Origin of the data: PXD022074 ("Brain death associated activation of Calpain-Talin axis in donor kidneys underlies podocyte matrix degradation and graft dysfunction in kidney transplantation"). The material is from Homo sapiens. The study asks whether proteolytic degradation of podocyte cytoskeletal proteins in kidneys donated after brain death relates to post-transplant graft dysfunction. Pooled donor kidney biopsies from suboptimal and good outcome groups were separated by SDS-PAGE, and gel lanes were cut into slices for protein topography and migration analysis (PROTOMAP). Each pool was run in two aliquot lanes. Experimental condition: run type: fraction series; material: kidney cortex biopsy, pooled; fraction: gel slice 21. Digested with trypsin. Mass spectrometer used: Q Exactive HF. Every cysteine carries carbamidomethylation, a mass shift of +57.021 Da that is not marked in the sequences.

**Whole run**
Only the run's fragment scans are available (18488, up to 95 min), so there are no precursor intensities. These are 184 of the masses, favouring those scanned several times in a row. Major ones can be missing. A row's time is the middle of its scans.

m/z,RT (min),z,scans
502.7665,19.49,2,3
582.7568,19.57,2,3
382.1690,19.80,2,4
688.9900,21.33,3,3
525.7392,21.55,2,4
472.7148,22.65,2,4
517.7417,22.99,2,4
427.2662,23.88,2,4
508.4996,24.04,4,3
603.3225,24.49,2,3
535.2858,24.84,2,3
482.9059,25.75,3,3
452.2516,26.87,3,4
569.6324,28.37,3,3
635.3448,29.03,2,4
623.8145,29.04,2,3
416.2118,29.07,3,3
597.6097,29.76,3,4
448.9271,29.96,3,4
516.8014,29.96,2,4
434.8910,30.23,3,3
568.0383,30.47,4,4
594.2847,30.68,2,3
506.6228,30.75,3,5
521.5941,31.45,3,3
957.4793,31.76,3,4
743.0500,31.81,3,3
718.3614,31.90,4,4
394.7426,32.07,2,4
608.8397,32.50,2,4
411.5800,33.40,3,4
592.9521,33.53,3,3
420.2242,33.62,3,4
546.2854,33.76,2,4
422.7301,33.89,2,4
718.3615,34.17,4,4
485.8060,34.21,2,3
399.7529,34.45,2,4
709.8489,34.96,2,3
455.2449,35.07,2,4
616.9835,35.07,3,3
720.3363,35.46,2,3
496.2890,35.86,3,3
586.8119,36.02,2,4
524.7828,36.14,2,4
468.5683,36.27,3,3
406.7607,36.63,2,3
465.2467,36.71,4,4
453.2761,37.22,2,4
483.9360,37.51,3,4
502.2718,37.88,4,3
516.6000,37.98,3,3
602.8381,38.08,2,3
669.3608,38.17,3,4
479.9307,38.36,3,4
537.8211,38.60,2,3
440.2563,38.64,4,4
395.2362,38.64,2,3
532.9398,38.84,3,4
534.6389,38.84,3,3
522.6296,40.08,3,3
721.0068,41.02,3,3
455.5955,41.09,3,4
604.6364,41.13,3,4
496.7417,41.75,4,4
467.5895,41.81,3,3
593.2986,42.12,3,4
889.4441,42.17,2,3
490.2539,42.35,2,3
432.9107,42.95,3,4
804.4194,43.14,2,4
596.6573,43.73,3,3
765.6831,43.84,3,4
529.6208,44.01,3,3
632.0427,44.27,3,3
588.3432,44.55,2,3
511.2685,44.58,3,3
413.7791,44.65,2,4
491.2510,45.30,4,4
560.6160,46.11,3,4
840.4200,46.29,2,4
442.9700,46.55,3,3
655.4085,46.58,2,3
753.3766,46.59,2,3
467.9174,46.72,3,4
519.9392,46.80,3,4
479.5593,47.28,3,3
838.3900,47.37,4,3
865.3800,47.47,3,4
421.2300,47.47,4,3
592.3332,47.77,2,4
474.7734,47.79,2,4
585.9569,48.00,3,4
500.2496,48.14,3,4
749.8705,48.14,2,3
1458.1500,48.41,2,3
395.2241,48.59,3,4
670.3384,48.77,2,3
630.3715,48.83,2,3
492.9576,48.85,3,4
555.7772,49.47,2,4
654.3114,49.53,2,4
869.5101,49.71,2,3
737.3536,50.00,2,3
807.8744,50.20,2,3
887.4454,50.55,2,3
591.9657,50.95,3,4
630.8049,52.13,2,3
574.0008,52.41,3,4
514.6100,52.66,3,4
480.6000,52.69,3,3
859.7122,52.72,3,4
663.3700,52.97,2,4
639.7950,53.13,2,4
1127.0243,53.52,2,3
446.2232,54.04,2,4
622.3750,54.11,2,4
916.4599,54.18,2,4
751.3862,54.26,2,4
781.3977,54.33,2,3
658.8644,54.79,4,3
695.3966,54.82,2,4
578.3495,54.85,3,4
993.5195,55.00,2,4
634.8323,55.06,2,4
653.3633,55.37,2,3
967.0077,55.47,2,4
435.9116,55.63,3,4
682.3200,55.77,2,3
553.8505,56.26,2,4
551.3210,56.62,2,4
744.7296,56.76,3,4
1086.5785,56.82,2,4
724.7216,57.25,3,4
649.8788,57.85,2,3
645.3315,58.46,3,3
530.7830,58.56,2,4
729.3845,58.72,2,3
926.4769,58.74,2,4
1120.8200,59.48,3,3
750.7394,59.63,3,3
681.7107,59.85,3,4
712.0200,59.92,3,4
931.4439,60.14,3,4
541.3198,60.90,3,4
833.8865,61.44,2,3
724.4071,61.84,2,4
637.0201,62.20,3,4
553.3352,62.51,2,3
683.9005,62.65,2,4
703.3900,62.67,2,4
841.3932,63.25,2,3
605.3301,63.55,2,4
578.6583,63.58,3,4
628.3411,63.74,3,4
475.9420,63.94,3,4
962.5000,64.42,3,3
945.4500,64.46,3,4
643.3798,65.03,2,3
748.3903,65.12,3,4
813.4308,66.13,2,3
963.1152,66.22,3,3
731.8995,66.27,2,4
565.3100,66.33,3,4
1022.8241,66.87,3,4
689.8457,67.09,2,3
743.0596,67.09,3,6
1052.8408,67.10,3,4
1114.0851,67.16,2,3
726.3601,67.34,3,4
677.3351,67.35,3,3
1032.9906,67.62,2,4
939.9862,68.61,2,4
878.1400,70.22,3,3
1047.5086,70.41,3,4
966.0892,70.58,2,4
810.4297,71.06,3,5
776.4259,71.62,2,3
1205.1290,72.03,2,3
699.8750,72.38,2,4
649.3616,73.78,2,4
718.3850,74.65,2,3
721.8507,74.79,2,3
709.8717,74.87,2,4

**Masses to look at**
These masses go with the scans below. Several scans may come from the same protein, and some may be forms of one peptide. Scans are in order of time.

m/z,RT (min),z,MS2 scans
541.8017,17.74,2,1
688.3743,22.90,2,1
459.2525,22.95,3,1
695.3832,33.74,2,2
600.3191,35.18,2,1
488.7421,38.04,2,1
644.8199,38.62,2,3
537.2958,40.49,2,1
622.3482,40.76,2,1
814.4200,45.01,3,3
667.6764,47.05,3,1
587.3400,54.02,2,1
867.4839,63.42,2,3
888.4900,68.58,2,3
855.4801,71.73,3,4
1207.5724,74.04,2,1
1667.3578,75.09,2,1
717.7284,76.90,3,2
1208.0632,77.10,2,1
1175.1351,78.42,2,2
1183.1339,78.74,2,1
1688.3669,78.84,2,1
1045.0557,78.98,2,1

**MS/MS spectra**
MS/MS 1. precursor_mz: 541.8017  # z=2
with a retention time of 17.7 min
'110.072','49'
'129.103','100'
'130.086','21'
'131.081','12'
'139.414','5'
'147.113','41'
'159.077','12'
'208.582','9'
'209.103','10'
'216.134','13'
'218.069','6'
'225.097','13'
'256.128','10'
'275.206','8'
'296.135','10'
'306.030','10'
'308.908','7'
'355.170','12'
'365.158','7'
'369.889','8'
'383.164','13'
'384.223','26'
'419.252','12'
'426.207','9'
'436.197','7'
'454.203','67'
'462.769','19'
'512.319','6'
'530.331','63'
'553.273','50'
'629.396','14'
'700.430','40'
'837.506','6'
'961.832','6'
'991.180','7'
Candidates: {"SASHAVPASKK": "secure, 99%"}
Peak assignments: 110.072 -> imm H, 129.103 -> y1-H2O, 130.086 -> y1-NH3, 131.081 -> a2, 147.113 -> y1, 159.077 -> b2, 209.103 -> internal HA, 216.134 -> internal SK, 225.097 -> internal SH, 256.128 -> internal PAS, 275.206 -> y2, 296.135 -> internal ASH, 355.170 -> a4, 365.158 -> b4-H2O, 383.164 -> b4, 384.223 -> internal PASK, 419.252 -> y8++, 426.207 -> a5, 436.197 -> b5-H2O, 454.203 -> b5, 462.769 -> y9++, 512.319 -> y5-H2O, 530.331 -> y5, 553.273 -> b6, 629.396 -> y6, 700.430 -> y7, 837.506 -> y8

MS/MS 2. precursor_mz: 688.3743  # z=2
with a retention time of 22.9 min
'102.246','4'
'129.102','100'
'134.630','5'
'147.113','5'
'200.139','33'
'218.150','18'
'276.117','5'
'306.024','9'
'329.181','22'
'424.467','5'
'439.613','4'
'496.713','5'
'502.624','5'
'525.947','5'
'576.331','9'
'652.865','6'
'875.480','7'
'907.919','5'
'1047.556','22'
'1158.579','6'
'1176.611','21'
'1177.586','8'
Candidates: {"AKETADAITKEAK": "secure, 99%"}
Peak assignments: 129.102 -> y1-H2O, 147.113 -> y1, 200.139 -> b2, 218.150 -> y2, 329.181 -> b3, 576.331 -> y5, 652.865 -> y12++, 875.480 -> y8, 1047.556 -> y10, 1158.579 -> b11, 1176.611 -> y11

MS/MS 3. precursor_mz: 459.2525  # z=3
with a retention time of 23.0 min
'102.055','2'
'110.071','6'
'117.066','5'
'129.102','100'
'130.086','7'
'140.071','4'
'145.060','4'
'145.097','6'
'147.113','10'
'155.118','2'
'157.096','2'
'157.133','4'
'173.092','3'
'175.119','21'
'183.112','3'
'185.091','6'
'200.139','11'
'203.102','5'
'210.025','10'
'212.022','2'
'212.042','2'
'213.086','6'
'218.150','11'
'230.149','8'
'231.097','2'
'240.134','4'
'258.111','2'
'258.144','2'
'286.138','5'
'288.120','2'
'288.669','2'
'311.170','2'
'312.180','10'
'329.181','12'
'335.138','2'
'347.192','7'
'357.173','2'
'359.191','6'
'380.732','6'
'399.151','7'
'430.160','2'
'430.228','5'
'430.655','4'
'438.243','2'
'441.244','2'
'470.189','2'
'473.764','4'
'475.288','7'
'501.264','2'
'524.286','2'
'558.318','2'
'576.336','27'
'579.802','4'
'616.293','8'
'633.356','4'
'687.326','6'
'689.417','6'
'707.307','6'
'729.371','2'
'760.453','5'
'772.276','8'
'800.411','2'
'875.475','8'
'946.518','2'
The same neutral mass as scan 2, at another charge and at about the same time. The peaks in common include scan 2's b2, b3, y1, y2, y5 and y8.
Candidates: {"AKETADAITKEAK": "secure, 99%"}
Peak assignments: 102.055 -> imm E, 129.102 -> y1-H2O, 130.086 -> y1-NH3, 147.113 -> y1, 183.112 -> b2-NH3, 200.139 -> b2, 218.150 -> y2, 288.120 -> internal TAD, 288.669 -> y5++, 311.170 -> b3-H2O, 329.181 -> b3, 347.192 -> y3, 359.191 -> internal KET, 380.732 -> y7++, 430.228 -> b4, 438.243 -> y8++, 473.764 -> y9++, 475.288 -> y4, 501.264 -> b5, 524.286 -> y10++, 558.318 -> y5-H2O, 576.336 -> y5, 579.802 -> b11++, 616.293 -> b6, 687.326 -> b7, 689.417 -> y6, 760.453 -> y7, 800.411 -> b8, 875.475 -> y8, 946.518 -> y9

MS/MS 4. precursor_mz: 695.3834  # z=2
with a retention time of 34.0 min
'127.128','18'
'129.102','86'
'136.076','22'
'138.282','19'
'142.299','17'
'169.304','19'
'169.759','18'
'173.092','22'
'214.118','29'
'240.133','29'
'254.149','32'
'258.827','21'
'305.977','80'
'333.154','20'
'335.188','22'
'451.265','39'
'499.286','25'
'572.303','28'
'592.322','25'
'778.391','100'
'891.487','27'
Candidates: {"ATVNLLGEEKKST": "probable, 90%"}
Peak assignments: 173.092 -> b2, 254.149 -> b3-H2O, 335.188 -> y3, 499.286 -> b5, 592.322 -> y5, 778.391 -> y7, 891.487 -> y8

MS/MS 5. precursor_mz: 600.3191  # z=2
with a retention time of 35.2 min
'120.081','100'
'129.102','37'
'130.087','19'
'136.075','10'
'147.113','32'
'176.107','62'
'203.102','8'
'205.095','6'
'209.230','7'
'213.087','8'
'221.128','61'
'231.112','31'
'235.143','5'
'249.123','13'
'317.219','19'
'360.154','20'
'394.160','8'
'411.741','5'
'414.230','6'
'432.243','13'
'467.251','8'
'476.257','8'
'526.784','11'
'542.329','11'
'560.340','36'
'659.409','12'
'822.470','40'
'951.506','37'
Candidates: {"FTEYVKDGLK": "secure, 99%"}
Peak assignments: 120.081 -> imm F, 129.102 -> y1-H2O, 130.087 -> y1-NH3, 136.075 -> imm Y, 147.113 -> y1, 221.128 -> a2, 231.112 -> b2-H2O, 249.123 -> b2, 317.219 -> y3, 360.154 -> b3-H2O, 394.160 -> internal TEY, 411.741 -> y7++, 414.230 -> y4-H2O, 432.243 -> y4, 467.251 -> y8-H2O++, 476.257 -> y8++, 526.784 -> y9++, 542.329 -> y5-H2O, 560.340 -> y5, 659.409 -> y6, 822.470 -> y7, 951.506 -> y8

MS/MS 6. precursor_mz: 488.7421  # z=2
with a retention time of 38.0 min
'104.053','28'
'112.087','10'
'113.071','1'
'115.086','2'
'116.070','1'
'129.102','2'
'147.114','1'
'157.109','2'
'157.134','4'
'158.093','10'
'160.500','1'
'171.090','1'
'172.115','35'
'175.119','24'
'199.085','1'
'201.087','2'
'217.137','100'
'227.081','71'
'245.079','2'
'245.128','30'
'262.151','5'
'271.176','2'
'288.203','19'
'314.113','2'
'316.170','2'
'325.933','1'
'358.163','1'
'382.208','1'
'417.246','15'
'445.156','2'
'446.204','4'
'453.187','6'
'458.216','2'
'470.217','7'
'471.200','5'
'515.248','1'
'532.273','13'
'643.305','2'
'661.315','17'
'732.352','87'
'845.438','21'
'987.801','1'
Candidates: {"MLAEDELR": "secure, 99%"}
Peak assignments: 104.053 -> imm M, 112.087 -> imm R-NH3, 157.109 -> y1-H2O, 158.093 -> y1-NH3, 175.119 -> y1, 201.087 -> internal AE, 217.137 -> a2, 245.079 -> internal ED, 271.176 -> y2-NH3, 288.203 -> y2, 316.170 -> b3, 358.163 -> y6-NH3++, 417.246 -> y3, 445.156 -> internal AEDE, 515.248 -> y4-NH3, 532.273 -> y4, 643.305 -> y5-H2O, 661.315 -> y5, 732.352 -> y6, 845.438 -> y7

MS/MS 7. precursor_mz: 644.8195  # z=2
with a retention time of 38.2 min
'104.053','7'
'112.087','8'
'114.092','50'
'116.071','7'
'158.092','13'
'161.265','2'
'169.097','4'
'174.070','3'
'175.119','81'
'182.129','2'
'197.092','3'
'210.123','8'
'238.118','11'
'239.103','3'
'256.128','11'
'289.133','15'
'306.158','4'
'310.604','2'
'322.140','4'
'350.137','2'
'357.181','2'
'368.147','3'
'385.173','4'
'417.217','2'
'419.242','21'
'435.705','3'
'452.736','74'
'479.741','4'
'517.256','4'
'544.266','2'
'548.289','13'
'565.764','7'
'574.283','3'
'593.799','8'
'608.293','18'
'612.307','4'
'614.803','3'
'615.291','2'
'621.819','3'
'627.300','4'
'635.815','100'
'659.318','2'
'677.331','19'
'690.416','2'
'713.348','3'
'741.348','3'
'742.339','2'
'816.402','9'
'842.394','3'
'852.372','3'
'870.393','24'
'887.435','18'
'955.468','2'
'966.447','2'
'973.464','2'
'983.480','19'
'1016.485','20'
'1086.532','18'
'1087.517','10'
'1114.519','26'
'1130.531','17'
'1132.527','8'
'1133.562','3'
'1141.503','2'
Candidates: {"(ac)-VNEAREELMR": "probable, 90%"}
Peak assignments: 104.053 -> imm M, 112.087 -> imm R-NH3, 114.092 -> a1, 158.092 -> y1-NH3, 175.119 -> y1, 238.118 -> b2-H2O, 239.103 -> b2-NH3, 256.128 -> b2, 289.133 -> y2-NH3, 306.158 -> y2, 357.181 -> a3, 368.147 -> b3-NH3, 385.173 -> b3, 417.217 -> y6++, 419.242 -> y3, 435.705 -> b7++, 452.736 -> y7++, 517.256 -> y8++, 548.289 -> y4, 565.764 -> y9-NH3++, 574.283 -> y9++, 612.307 -> b5, 635.815 -> precursor-H2O++, 659.318 -> y5-H2O, 677.331 -> y5, 741.348 -> b6, 816.402 -> y6-NH3, 842.394 -> a7, 852.372 -> b7-H2O, 870.393 -> b7, 887.435 -> y7-NH3, 966.447 -> b8-NH3, 983.480 -> b8, 1016.485 -> y8-NH3, 1114.519 -> b9, 1130.531 -> y9-NH3

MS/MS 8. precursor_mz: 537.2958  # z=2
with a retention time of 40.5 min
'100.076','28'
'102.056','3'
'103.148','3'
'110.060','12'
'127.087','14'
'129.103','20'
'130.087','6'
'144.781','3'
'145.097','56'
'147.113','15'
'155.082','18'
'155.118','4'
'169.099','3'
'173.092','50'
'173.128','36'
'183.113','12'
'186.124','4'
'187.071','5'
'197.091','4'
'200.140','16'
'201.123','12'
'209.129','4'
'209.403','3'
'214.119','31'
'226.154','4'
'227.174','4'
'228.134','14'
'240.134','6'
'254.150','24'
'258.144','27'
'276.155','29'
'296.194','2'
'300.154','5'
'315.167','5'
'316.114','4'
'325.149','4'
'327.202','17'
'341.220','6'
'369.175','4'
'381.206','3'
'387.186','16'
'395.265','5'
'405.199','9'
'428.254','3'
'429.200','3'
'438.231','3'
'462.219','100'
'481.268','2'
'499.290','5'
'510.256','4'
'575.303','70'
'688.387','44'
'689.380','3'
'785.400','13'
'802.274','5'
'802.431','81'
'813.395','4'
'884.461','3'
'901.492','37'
Relative to scan 4, this peptide measures about 316.18 Da lighter. Recurring here: that scan's b2 and b5. Shifted by that mass: scan 4's y5 to 276.155 (y2 here), y7 to 462.219 (y4 here), y8 to 575.303 (y5 here).
Candidates: {"ATVNLLGEEK": "secure, 99%"}
Peak assignments: 102.056 -> imm E, 129.103 -> y1-H2O, 130.087 -> y1-NH3, 145.097 -> a2, 147.113 -> y1, 155.082 -> b2-H2O, 173.092 -> b2, 173.128 -> internal TV-CO, 183.113 -> internal TV-H2O, 186.124 -> internal VN-CO, 187.071 -> internal GE, 200.140 -> internal NL-CO, 201.123 -> internal TV, 214.119 -> internal VN, 227.174 -> internal LL, 228.134 -> internal NL, 254.150 -> b3-H2O, 258.144 -> y2-H2O, 276.155 -> y2, 300.154 -> internal LGE, 315.167 -> internal TVN, 316.114 -> internal GEE, 327.202 -> internal VNL, 341.220 -> internal NLL, 369.175 -> b4-NH3, 387.186 -> y3-H2O, 405.199 -> y3, 428.254 -> internal TVNL, 429.200 -> internal LGEE, 462.219 -> y4, 499.290 -> b5, 575.303 -> y5, 688.387 -> y6, 785.400 -> y7-NH3, 802.431 -> y7, 901.492 -> y8

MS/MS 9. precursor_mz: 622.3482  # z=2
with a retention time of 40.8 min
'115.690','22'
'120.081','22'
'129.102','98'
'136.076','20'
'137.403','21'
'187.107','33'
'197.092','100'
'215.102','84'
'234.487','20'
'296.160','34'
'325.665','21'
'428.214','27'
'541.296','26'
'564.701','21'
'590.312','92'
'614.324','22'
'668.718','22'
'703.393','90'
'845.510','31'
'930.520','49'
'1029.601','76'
Candidates: {"(ac)-ATVNLLGEEKK": "probable, 85%"}
Peak assignments: 129.102 -> y1-H2O, 187.107 -> a2, 197.092 -> b2-H2O, 215.102 -> b2, 296.160 -> b3-H2O, 428.214 -> b4, 541.296 -> b5, 590.312 -> y5, 703.393 -> y6, 930.520 -> y8, 1029.601 -> y9

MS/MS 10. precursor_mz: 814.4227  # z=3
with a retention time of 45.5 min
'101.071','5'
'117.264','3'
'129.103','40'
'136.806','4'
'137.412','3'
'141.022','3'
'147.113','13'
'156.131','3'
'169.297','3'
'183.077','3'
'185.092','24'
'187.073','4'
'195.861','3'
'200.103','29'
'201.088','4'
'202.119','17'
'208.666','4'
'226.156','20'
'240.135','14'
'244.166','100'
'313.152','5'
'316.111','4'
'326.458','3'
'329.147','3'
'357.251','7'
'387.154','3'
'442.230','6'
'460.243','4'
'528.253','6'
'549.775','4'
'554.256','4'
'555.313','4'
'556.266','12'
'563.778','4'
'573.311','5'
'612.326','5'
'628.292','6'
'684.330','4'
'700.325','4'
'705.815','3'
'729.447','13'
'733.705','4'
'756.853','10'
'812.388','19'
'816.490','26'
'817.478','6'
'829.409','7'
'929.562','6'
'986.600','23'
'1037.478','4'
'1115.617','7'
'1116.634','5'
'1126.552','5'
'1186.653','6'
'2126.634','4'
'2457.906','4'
Candidates: {"(ac)-AAQKDQQKDAEAEGLSGTTLLPK": "secure, 99%"}
Peak assignments: 101.071 -> imm Q, 129.103 -> y1-H2O, 147.113 -> y1, 183.077 -> internal AE-H2O, 185.092 -> b2, 187.073 -> internal DA, 200.103 -> internal AQ, 201.088 -> internal AE, 226.156 -> y2-H2O, 244.166 -> y2, 313.152 -> b3, 316.111 -> internal DAE, 357.251 -> y3, 528.253 -> b9++, 556.266 -> b5, 563.778 -> b10++, 628.292 -> b11++, 684.330 -> b6, 729.447 -> y7, 756.853 -> b14++, 812.388 -> b7, 816.490 -> y8, 929.562 -> y9, 986.600 -> y10, 1115.617 -> y11, 1126.552 -> b10, 1186.653 -> y12

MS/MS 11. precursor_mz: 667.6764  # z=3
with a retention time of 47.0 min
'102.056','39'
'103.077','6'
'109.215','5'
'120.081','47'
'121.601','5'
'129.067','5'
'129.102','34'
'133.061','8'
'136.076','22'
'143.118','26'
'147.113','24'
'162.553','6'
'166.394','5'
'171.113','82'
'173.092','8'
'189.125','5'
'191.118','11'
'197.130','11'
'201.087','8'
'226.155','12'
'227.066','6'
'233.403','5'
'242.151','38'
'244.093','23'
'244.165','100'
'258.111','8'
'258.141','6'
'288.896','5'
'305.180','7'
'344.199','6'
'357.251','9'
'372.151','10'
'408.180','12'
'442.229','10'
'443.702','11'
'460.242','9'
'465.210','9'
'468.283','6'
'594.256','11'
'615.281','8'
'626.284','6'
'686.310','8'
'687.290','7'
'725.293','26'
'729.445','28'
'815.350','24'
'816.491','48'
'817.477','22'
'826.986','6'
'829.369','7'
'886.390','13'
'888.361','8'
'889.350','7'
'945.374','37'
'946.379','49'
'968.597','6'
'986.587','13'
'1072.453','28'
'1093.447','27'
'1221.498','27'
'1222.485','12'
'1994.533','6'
Compared with scan 10, the neutral mass is about 440.24 Da lighter. Recurring here: that scan's y1, y2, y3, y7 and y10. Moved by the same mass, divided by the ion's charge: that scan's b6 to 244.093 (b2 here), b7 to 372.151 (b3 here), b10 to 686.310 (b6 here), b11++ to 408.180 (b7++ here).
Candidates: {"DQQKDAEAEGLSGTTLLPK": "secure, 99%"}
Peak assignments: 102.056 -> imm E, 129.102 -> y1-H2O, 147.113 -> y1, 226.155 -> y2-H2O, 227.066 -> b2-NH3, 244.093 -> b2, 244.165 -> y2, 357.251 -> y3, 372.151 -> b3, 408.180 -> b7++, 443.702 -> b8++, 686.310 -> b6, 729.445 -> y7, 815.350 -> b7, 886.390 -> b8, 986.587 -> y10, 1072.453 -> b10
Probable co-eluting peptide: IGAFGYMECSAK/2 at m/z 667.30, with 171.113 -> b2, 242.151 -> b3, 305.180 -> y3, 465.210 -> y4, 594.256 -> y5, 725.293 -> y6, 888.361 -> y7, 945.374 -> y8

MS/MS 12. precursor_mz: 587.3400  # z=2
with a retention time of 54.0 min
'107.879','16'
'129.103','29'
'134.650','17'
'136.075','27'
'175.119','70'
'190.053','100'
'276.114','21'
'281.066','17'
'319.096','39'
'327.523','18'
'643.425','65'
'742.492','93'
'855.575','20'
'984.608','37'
Candidates: {"(ac)-M(ox)ELVQVLKR": "probable, 90%"}
Peak assignments: 175.119 -> y1, 190.053 -> b1, 319.096 -> b2, 643.425 -> y5, 742.492 -> y6, 855.575 -> y7, 984.608 -> y8

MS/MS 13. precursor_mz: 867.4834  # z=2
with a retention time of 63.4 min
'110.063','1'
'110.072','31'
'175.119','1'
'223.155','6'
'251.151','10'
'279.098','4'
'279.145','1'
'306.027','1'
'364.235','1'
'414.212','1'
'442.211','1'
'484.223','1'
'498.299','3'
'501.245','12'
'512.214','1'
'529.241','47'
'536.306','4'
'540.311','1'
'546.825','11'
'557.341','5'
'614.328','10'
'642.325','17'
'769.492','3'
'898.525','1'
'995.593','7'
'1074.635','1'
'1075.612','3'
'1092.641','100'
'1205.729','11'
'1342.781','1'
Candidates: {"DYLHLPPEIVPATLR": "secure, 99%"}
Peak assignments: 110.072 -> imm H, 175.119 -> y1, 223.155 -> internal LH-CO, 251.151 -> internal LH, 279.098 -> b2, 364.235 -> internal LHL, 414.212 -> internal YLH, 498.299 -> y9++, 501.245 -> a4, 529.241 -> b4, 536.306 -> internal PPEIV, 540.311 -> y5-NH3, 546.825 -> y10++, 557.341 -> y5, 614.328 -> a5, 642.325 -> b5, 769.492 -> y7, 995.593 -> y9, 1074.635 -> y10-H2O, 1075.612 -> y10-NH3, 1092.641 -> y10, 1205.729 -> y11, 1342.781 -> y12

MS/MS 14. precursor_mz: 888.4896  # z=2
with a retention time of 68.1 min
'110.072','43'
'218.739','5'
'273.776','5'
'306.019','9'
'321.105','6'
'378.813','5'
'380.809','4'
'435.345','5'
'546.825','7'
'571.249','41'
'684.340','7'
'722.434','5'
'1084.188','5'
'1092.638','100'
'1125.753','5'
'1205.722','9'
Candidates: {"(ac)-DYLHLPPEIVPATLR": "outside chance, 30%"}
Peak assignments: 110.072 -> imm H, 321.105 -> b2, 546.825 -> y10++, 571.249 -> b4, 684.340 -> b5, 1092.638 -> y10, 1205.722 -> y11

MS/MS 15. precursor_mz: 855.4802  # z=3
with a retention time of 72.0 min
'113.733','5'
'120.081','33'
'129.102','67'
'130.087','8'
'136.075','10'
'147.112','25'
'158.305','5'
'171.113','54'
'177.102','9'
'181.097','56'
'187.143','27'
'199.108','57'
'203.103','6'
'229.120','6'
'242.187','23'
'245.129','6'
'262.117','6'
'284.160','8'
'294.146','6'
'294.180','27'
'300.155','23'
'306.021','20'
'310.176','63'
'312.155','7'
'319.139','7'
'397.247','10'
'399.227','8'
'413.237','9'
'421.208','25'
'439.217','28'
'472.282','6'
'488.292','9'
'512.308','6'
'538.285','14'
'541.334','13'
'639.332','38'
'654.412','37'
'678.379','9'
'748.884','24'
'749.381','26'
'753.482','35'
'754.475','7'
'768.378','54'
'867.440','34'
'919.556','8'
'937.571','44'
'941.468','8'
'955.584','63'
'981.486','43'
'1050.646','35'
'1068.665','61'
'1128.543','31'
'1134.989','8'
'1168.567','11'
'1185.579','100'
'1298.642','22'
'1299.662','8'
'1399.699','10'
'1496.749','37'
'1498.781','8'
Candidates: {"LKLGEIVTTIPTIGFNVETVEYK": "secure, 99%"}
Peak assignments: 120.081 -> imm F, 129.102 -> y1-H2O, 130.087 -> y1-NH3, 136.075 -> imm Y, 147.112 -> y1, 171.113 -> internal LG, 181.097 -> internal PT-H2O, 199.108 -> internal PT, 203.103 -> internal TT, 229.120 -> internal VE, 242.187 -> b2, 262.117 -> internal FN, 300.155 -> internal LGE, 310.176 -> y2, 319.139 -> internal GFN, 413.237 -> internal LGEI, 421.208 -> y3-H2O, 439.217 -> y3, 538.285 -> y4, 541.334 -> b5, 639.332 -> y5, 654.412 -> b6, 748.884 -> y13++, 749.381 -> y13++ iso1, 753.482 -> b7, 768.378 -> y6, 867.440 -> y7, 937.571 -> b9-H2O, 955.584 -> b9, 981.486 -> y8, 1050.646 -> b10-H2O, 1068.665 -> b10, 1128.543 -> y9, 1168.567 -> y10-NH3, 1185.579 -> y10, 1298.642 -> y11, 1399.699 -> y12, 1496.749 -> y13

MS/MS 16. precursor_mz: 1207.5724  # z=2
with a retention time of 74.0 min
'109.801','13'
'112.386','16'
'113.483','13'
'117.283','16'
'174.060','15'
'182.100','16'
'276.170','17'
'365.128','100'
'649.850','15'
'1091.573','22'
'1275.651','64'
Candidates: {"CGFLLWCMAPSPSNGAELLYK": "uncertain, 60%"}
Peak assignments: 365.128 -> b3, 1091.573 -> y10, 1275.651 -> y12

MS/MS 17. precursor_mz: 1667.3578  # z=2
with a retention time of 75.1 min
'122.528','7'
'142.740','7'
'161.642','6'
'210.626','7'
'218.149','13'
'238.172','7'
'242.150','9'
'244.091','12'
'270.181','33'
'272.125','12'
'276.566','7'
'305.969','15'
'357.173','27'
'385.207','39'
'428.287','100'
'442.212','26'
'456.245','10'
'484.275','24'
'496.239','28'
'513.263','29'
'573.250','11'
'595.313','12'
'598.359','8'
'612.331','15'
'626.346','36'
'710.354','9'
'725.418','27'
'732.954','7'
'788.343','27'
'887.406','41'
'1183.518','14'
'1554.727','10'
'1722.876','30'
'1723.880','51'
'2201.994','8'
Candidates: {"IQDVGLVPMGGVMSGAVPAAAAQEAVEEDIPIAK": "probable, 90%"}
Peak assignments: 218.149 -> y2, 242.150 -> b2, 244.091 -> internal QD, 270.181 -> internal VGL, 272.125 -> internal DVG, 357.173 -> b3, 385.207 -> internal DVGL, 428.287 -> y4, 442.212 -> internal PMGGV, 456.245 -> b4, 496.239 -> b5-NH3, 513.263 -> b5, 573.250 -> internal PMGGVM, 626.346 -> b6, 725.418 -> b7, 1722.876 -> y17, 1723.880 -> y17 iso1

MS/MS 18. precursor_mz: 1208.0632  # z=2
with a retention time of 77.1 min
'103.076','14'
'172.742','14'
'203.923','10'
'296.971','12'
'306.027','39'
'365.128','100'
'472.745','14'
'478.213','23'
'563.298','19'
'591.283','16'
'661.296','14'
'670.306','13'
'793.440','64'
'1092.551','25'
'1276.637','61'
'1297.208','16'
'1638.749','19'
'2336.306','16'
Candidates: {"CGFLLWCMAPSPSN(deam)GAELLYK": "probable, 90%"}
Peak assignments: 365.128 -> b3, 478.213 -> b4, 793.440 -> y7, 1092.551 -> y10, 1276.637 -> y12, 1638.749 -> y15

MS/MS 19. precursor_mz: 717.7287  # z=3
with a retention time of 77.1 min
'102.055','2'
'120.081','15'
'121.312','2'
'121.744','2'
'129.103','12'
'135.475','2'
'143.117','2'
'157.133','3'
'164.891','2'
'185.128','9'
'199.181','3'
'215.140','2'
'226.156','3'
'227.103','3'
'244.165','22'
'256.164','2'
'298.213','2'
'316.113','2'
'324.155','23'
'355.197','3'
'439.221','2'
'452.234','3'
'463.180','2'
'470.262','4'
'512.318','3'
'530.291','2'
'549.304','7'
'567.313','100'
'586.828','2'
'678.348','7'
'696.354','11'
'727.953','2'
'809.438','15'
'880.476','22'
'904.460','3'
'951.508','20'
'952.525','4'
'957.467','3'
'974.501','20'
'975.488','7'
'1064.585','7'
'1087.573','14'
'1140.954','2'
Candidates: {"GLKNVFDEAILAALEPPEPK": "secure, 99%"}
Peak assignments: 102.055 -> imm E, 120.081 -> imm F, 129.103 -> y1-H2O, 143.117 -> a2, 157.133 -> internal AI-CO, 185.128 -> internal AI, 226.156 -> y2-H2O, 227.103 -> internal EP, 244.165 -> y2, 256.164 -> internal LAA, 298.213 -> internal AIL, 316.113 -> internal DEA, 324.155 -> internal EPP, 355.197 -> y3-H2O, 452.234 -> b8++, 463.180 -> internal FDEA, 470.262 -> y4, 512.318 -> b5, 549.304 -> y5-H2O, 567.313 -> y5, 678.348 -> y6-H2O, 696.354 -> y6, 809.438 -> y7, 880.476 -> y8, 951.508 -> y9, 957.467 -> b9-NH3, 974.501 -> b9, 1064.585 -> y10, 1087.573 -> b10

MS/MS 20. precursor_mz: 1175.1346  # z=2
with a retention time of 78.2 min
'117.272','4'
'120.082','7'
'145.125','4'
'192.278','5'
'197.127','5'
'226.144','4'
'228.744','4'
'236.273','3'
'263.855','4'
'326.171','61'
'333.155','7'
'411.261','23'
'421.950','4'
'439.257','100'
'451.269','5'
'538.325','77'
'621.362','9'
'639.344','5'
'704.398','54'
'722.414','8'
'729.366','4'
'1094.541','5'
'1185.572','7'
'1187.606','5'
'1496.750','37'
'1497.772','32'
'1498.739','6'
Candidates: {"(+26)-LGEIVTTIPTIGFNVETVEYK": "uncertain, 40%"}
Peak assignments: 120.082 -> imm F, 197.127 -> b2, 326.171 -> b3, 411.261 -> a4, 439.257 -> b4, 538.325 -> b5, 621.362 -> b6-H2O, 639.344 -> y5, 722.414 -> b7-H2O, 1185.572 -> y10, 1496.750 -> y13

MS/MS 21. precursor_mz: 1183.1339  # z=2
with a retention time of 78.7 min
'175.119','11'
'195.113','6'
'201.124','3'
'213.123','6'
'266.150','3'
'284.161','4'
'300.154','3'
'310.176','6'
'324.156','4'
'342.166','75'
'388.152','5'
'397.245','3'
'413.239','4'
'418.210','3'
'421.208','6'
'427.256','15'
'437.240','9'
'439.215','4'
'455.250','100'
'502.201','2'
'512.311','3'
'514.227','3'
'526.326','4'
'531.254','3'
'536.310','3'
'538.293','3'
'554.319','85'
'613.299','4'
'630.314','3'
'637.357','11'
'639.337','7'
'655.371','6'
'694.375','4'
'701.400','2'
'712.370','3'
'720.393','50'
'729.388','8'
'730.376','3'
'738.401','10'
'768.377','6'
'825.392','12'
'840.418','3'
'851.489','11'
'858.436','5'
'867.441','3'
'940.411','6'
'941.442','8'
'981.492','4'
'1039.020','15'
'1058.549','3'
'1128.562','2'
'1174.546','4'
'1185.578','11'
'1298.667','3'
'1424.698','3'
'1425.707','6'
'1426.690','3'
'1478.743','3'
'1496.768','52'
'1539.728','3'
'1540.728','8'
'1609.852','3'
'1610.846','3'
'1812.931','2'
Against scan 15, this peptide measures about 199.17 Da lighter. Shared peaks include that scan's y5, y6, y7, y8, y9, y10, y11 and y13. Shifted by that mass: that scan's b5 to 342.166 (b3 here), b6 to 455.250 (b4 here), b7 to 554.319 (b5 here).
Candidates: {"(ac)-LGEIVTTIPTIGFNVETVEYK": "probable, 90%"}
Peak assignments: 195.113 -> b2-H2O, 201.124 -> internal VT, 213.123 -> b2, 300.154 -> internal GEI, 310.176 -> y2, 324.156 -> b3-H2O, 342.166 -> b3, 413.239 -> internal TTIP, 418.210 -> internal GFNV, 421.208 -> y3-H2O, 427.256 -> a4, 437.240 -> b4-H2O, 439.215 -> y3, 455.250 -> b4, 526.326 -> a5, 536.310 -> b5-H2O, 538.293 -> y4, 554.319 -> b5, 637.357 -> b6-H2O, 639.337 -> y5, 655.371 -> b6, 738.401 -> b7-H2O, 768.377 -> y6, 851.489 -> b8-H2O, 867.441 -> y7, 981.492 -> y8, 1128.562 -> y9, 1185.578 -> y10, 1298.667 -> y11, 1478.743 -> y13-H2O, 1496.768 -> y13, 1609.852 -> y14, 1610.846 -> y14 iso1

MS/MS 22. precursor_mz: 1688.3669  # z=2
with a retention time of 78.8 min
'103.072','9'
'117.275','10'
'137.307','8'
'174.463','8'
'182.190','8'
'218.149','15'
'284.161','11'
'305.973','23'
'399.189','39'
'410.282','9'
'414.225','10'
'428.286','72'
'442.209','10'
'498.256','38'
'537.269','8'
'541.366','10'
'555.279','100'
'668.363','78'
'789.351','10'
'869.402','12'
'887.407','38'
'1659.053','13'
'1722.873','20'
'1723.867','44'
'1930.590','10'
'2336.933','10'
Candidates: {"(ac)-IQDVGLVPMGGVMSGAVPAAAAQEAVEEDIPIAK": "uncertain, 40%"}
Peak assignments: 218.149 -> y2, 284.161 -> b2, 399.189 -> b3, 428.286 -> y4, 442.209 -> internal PMGGV, 498.256 -> b4, 537.269 -> b5-H2O, 541.366 -> y5, 555.279 -> b5, 668.363 -> b6, 1722.873 -> y17

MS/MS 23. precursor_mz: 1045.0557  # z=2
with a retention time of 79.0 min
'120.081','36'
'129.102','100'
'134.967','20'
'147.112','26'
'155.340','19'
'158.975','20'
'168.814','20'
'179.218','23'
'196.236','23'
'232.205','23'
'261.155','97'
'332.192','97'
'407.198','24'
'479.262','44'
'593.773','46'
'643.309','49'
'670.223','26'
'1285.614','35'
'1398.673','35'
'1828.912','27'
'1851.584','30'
Candidates: no peptide assigned

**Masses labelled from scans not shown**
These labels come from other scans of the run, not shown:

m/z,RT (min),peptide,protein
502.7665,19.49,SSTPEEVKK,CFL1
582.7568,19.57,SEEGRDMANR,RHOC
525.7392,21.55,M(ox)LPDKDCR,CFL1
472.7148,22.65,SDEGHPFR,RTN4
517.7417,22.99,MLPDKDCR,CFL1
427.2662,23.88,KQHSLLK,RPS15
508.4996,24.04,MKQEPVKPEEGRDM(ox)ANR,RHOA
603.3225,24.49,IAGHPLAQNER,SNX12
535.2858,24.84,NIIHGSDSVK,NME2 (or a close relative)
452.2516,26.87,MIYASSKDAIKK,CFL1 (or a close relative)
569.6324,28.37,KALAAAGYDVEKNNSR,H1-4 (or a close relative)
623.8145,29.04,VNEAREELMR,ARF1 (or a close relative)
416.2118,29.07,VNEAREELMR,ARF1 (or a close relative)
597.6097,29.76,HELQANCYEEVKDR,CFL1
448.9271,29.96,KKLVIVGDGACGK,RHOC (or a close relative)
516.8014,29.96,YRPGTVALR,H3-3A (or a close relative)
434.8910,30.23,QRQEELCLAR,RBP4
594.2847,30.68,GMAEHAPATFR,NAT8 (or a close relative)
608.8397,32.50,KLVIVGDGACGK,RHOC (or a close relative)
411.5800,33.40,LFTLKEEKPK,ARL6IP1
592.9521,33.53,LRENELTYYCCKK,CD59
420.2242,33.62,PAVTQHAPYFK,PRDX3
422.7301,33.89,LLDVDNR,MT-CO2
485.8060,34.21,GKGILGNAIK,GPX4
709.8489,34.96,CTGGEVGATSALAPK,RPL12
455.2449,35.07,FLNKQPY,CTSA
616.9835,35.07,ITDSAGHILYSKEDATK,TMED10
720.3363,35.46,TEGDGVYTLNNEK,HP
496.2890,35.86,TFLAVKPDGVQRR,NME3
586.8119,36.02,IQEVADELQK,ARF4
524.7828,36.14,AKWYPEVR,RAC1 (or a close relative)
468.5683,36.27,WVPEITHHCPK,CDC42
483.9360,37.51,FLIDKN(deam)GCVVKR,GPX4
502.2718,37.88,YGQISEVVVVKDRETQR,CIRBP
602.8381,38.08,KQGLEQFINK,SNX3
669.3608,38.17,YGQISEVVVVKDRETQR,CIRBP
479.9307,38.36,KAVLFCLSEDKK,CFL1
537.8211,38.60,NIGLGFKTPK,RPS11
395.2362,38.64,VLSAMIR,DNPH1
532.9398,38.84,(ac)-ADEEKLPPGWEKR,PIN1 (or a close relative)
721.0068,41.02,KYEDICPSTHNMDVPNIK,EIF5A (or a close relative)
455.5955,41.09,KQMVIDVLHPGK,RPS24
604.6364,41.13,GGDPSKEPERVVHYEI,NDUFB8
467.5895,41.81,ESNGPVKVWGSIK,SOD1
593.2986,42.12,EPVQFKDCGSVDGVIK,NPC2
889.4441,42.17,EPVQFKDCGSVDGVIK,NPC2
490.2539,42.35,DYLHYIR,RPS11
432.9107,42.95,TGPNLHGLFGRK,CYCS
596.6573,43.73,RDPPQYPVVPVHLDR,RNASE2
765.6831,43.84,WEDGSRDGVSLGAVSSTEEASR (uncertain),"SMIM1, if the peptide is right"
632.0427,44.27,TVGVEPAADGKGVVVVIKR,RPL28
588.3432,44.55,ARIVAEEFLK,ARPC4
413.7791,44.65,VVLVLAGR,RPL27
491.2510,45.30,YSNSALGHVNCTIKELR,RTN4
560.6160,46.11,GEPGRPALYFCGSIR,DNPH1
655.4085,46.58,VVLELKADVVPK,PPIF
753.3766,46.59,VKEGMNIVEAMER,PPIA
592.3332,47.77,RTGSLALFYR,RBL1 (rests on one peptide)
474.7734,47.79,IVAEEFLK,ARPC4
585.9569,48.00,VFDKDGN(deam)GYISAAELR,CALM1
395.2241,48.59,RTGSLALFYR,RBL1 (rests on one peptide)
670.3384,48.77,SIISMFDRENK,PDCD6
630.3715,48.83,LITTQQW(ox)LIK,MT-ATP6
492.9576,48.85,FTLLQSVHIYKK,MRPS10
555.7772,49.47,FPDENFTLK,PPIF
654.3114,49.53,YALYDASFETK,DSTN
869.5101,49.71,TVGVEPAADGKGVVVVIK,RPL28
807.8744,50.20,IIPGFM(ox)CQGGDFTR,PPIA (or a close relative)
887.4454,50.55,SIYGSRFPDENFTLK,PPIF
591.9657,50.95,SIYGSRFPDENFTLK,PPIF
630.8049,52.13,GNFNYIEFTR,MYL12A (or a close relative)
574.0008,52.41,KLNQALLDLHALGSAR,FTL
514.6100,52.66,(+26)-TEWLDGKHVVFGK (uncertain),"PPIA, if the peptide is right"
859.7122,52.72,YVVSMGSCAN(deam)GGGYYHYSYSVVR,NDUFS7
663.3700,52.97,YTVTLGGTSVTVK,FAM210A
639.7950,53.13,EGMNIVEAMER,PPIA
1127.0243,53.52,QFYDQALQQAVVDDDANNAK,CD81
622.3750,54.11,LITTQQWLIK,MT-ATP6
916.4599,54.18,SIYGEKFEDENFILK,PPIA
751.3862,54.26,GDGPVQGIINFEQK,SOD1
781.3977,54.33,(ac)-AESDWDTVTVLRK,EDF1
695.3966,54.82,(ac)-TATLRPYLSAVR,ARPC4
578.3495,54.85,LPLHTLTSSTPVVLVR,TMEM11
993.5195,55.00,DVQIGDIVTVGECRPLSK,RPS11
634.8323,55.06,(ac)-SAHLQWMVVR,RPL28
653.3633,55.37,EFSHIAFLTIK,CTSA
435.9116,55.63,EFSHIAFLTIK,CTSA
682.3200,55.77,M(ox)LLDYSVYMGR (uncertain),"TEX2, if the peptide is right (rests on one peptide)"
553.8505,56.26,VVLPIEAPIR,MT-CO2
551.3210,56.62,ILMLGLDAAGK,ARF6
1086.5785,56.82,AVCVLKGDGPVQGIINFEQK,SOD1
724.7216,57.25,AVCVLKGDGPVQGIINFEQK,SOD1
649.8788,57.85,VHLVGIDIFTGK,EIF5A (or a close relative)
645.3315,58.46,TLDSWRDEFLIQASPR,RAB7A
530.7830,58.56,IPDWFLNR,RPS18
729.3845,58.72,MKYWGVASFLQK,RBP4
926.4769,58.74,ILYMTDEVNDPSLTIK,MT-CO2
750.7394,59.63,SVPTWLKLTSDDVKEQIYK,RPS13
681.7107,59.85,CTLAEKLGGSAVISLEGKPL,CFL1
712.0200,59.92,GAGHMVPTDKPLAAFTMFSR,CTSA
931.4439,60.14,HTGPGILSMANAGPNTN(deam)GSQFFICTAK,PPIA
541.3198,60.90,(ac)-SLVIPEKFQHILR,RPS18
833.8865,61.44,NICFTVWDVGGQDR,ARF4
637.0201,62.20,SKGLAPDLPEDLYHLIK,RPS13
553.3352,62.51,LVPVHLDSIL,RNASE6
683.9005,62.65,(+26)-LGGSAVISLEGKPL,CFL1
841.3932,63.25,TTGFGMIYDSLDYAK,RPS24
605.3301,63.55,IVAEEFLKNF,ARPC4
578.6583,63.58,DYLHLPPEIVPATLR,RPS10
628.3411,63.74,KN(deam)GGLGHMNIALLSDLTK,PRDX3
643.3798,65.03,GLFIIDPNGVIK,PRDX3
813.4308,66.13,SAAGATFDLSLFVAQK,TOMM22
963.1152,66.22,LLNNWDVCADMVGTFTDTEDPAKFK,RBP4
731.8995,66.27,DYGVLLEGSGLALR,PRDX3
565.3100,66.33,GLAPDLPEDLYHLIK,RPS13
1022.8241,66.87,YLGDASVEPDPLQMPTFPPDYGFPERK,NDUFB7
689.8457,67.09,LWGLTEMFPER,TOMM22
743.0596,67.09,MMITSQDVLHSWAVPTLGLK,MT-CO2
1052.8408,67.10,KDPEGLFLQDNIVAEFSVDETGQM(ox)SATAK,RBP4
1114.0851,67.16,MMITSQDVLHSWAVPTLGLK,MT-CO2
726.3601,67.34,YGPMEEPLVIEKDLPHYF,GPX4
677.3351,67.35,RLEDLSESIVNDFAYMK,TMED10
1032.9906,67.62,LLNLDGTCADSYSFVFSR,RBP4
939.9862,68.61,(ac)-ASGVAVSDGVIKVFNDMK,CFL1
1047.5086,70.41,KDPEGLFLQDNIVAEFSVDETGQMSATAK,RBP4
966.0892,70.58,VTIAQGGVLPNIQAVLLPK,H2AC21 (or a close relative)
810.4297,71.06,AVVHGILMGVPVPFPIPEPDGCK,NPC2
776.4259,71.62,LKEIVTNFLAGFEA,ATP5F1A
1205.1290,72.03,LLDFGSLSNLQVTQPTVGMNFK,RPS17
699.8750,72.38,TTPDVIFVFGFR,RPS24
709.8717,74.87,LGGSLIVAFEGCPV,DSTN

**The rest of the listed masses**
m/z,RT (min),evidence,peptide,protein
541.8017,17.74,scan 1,SASHAVPASKK,OPA3
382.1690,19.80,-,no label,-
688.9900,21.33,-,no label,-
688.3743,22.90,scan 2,AKETADAITKEAK,REEP5
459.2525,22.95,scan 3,AKETADAITKEAK,REEP5
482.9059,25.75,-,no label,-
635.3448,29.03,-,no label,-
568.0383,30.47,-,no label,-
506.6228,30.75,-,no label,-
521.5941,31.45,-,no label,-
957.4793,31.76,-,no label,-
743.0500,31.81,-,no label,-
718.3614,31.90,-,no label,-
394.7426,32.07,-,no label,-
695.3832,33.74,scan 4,ATVNLLGEEKKST,REEP5
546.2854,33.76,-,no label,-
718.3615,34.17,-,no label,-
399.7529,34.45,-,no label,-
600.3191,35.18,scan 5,FTEYVKDGLK,TIMM21
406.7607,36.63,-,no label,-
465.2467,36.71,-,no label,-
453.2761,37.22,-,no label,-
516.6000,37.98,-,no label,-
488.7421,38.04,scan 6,MLAEDELR,ARF1 (or a close relative)
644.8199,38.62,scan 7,(ac)-VNEAREELMR,ARF1 (or a close relative)
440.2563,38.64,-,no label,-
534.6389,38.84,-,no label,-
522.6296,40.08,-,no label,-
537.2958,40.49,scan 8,ATVNLLGEEK,REEP5
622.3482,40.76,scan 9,(ac)-ATVNLLGEEKK,REEP5
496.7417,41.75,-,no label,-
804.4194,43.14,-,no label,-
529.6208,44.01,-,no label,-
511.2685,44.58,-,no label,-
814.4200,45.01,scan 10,(ac)-AAQKDQQKDAEAEGLSGTTLLPK,RABAC1
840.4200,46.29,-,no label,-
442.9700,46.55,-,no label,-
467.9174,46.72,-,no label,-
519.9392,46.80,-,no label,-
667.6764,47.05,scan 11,DQQKDAEAEGLSGTTLLPK,RABAC1
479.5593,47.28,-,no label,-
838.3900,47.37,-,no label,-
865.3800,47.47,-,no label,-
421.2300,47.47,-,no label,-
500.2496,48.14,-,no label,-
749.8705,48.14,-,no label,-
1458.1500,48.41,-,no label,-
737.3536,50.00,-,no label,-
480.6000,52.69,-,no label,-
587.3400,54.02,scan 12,(ac)-M(ox)ELVQVLKR,NDUFA12
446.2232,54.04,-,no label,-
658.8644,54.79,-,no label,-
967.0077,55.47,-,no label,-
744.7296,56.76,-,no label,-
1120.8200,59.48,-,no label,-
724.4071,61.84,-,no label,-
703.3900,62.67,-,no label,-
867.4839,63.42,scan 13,DYLHLPPEIVPATLR,RPS10
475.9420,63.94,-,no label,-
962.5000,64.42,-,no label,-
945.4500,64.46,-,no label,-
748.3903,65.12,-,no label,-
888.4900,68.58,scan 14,(ac)-DYLHLPPEIVPATLR (only a guess),"RPS10, if the peptide is right"
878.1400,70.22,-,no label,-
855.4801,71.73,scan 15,LKLGEIVTTIPTIGFNVETVEYK,ARF1 (or a close relative)
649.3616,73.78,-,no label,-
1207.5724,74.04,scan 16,CGFLLWCMAPSPSNGAELLYK (uncertain),"REEP5, if the peptide is right"
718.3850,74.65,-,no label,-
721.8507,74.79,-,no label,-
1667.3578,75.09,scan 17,IQDVGLVPMGGVMSGAVPAAAAQEAVEEDIPIAK,MRPL12
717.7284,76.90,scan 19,GLKNVFDEAILAALEPPEPK,CDC42
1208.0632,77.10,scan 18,CGFLLWCMAPSPSN(deam)GAELLYK,REEP5
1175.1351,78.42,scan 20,(+26)-LGEIVTTIPTIGFNVETVEYK (only a guess),"ARF1 (or a close relative), if the peptide is right"
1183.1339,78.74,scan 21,(ac)-LGEIVTTIPTIGFNVETVEYK,ARF1 (or a close relative)
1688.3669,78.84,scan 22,(ac)-IQDVGLVPMGGVMSGAVPAAAAQEAVEEDIPIAK (only a guess),"MRPL12, if the peptide is right"
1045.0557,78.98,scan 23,no label,-

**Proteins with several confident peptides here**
- Scans 2, 3, 4, 8, 9 and 18: 5 peptides of Receptor expression-enhancing protein 5 (REEP5, Q00765). These scans cover residues 118-138, 163-175 and 177-189 of its 189 residues. Scan 16 may belong here too.
- Scans 6, 7, 15 and 21: 4 peptides of ADP-ribosylation factor 1 (ARF1, P84077). These scans cover residues 37-59 and 100-117 of its 181 residues. Each could also come from a close relative. Scan 20 may belong here too.
- Scans 10 and 11: 2 peptides of Prenylated Rab acceptor protein 1 (RABAC1, Q9UI14). These scans cover residues 2-24 of its 185 residues.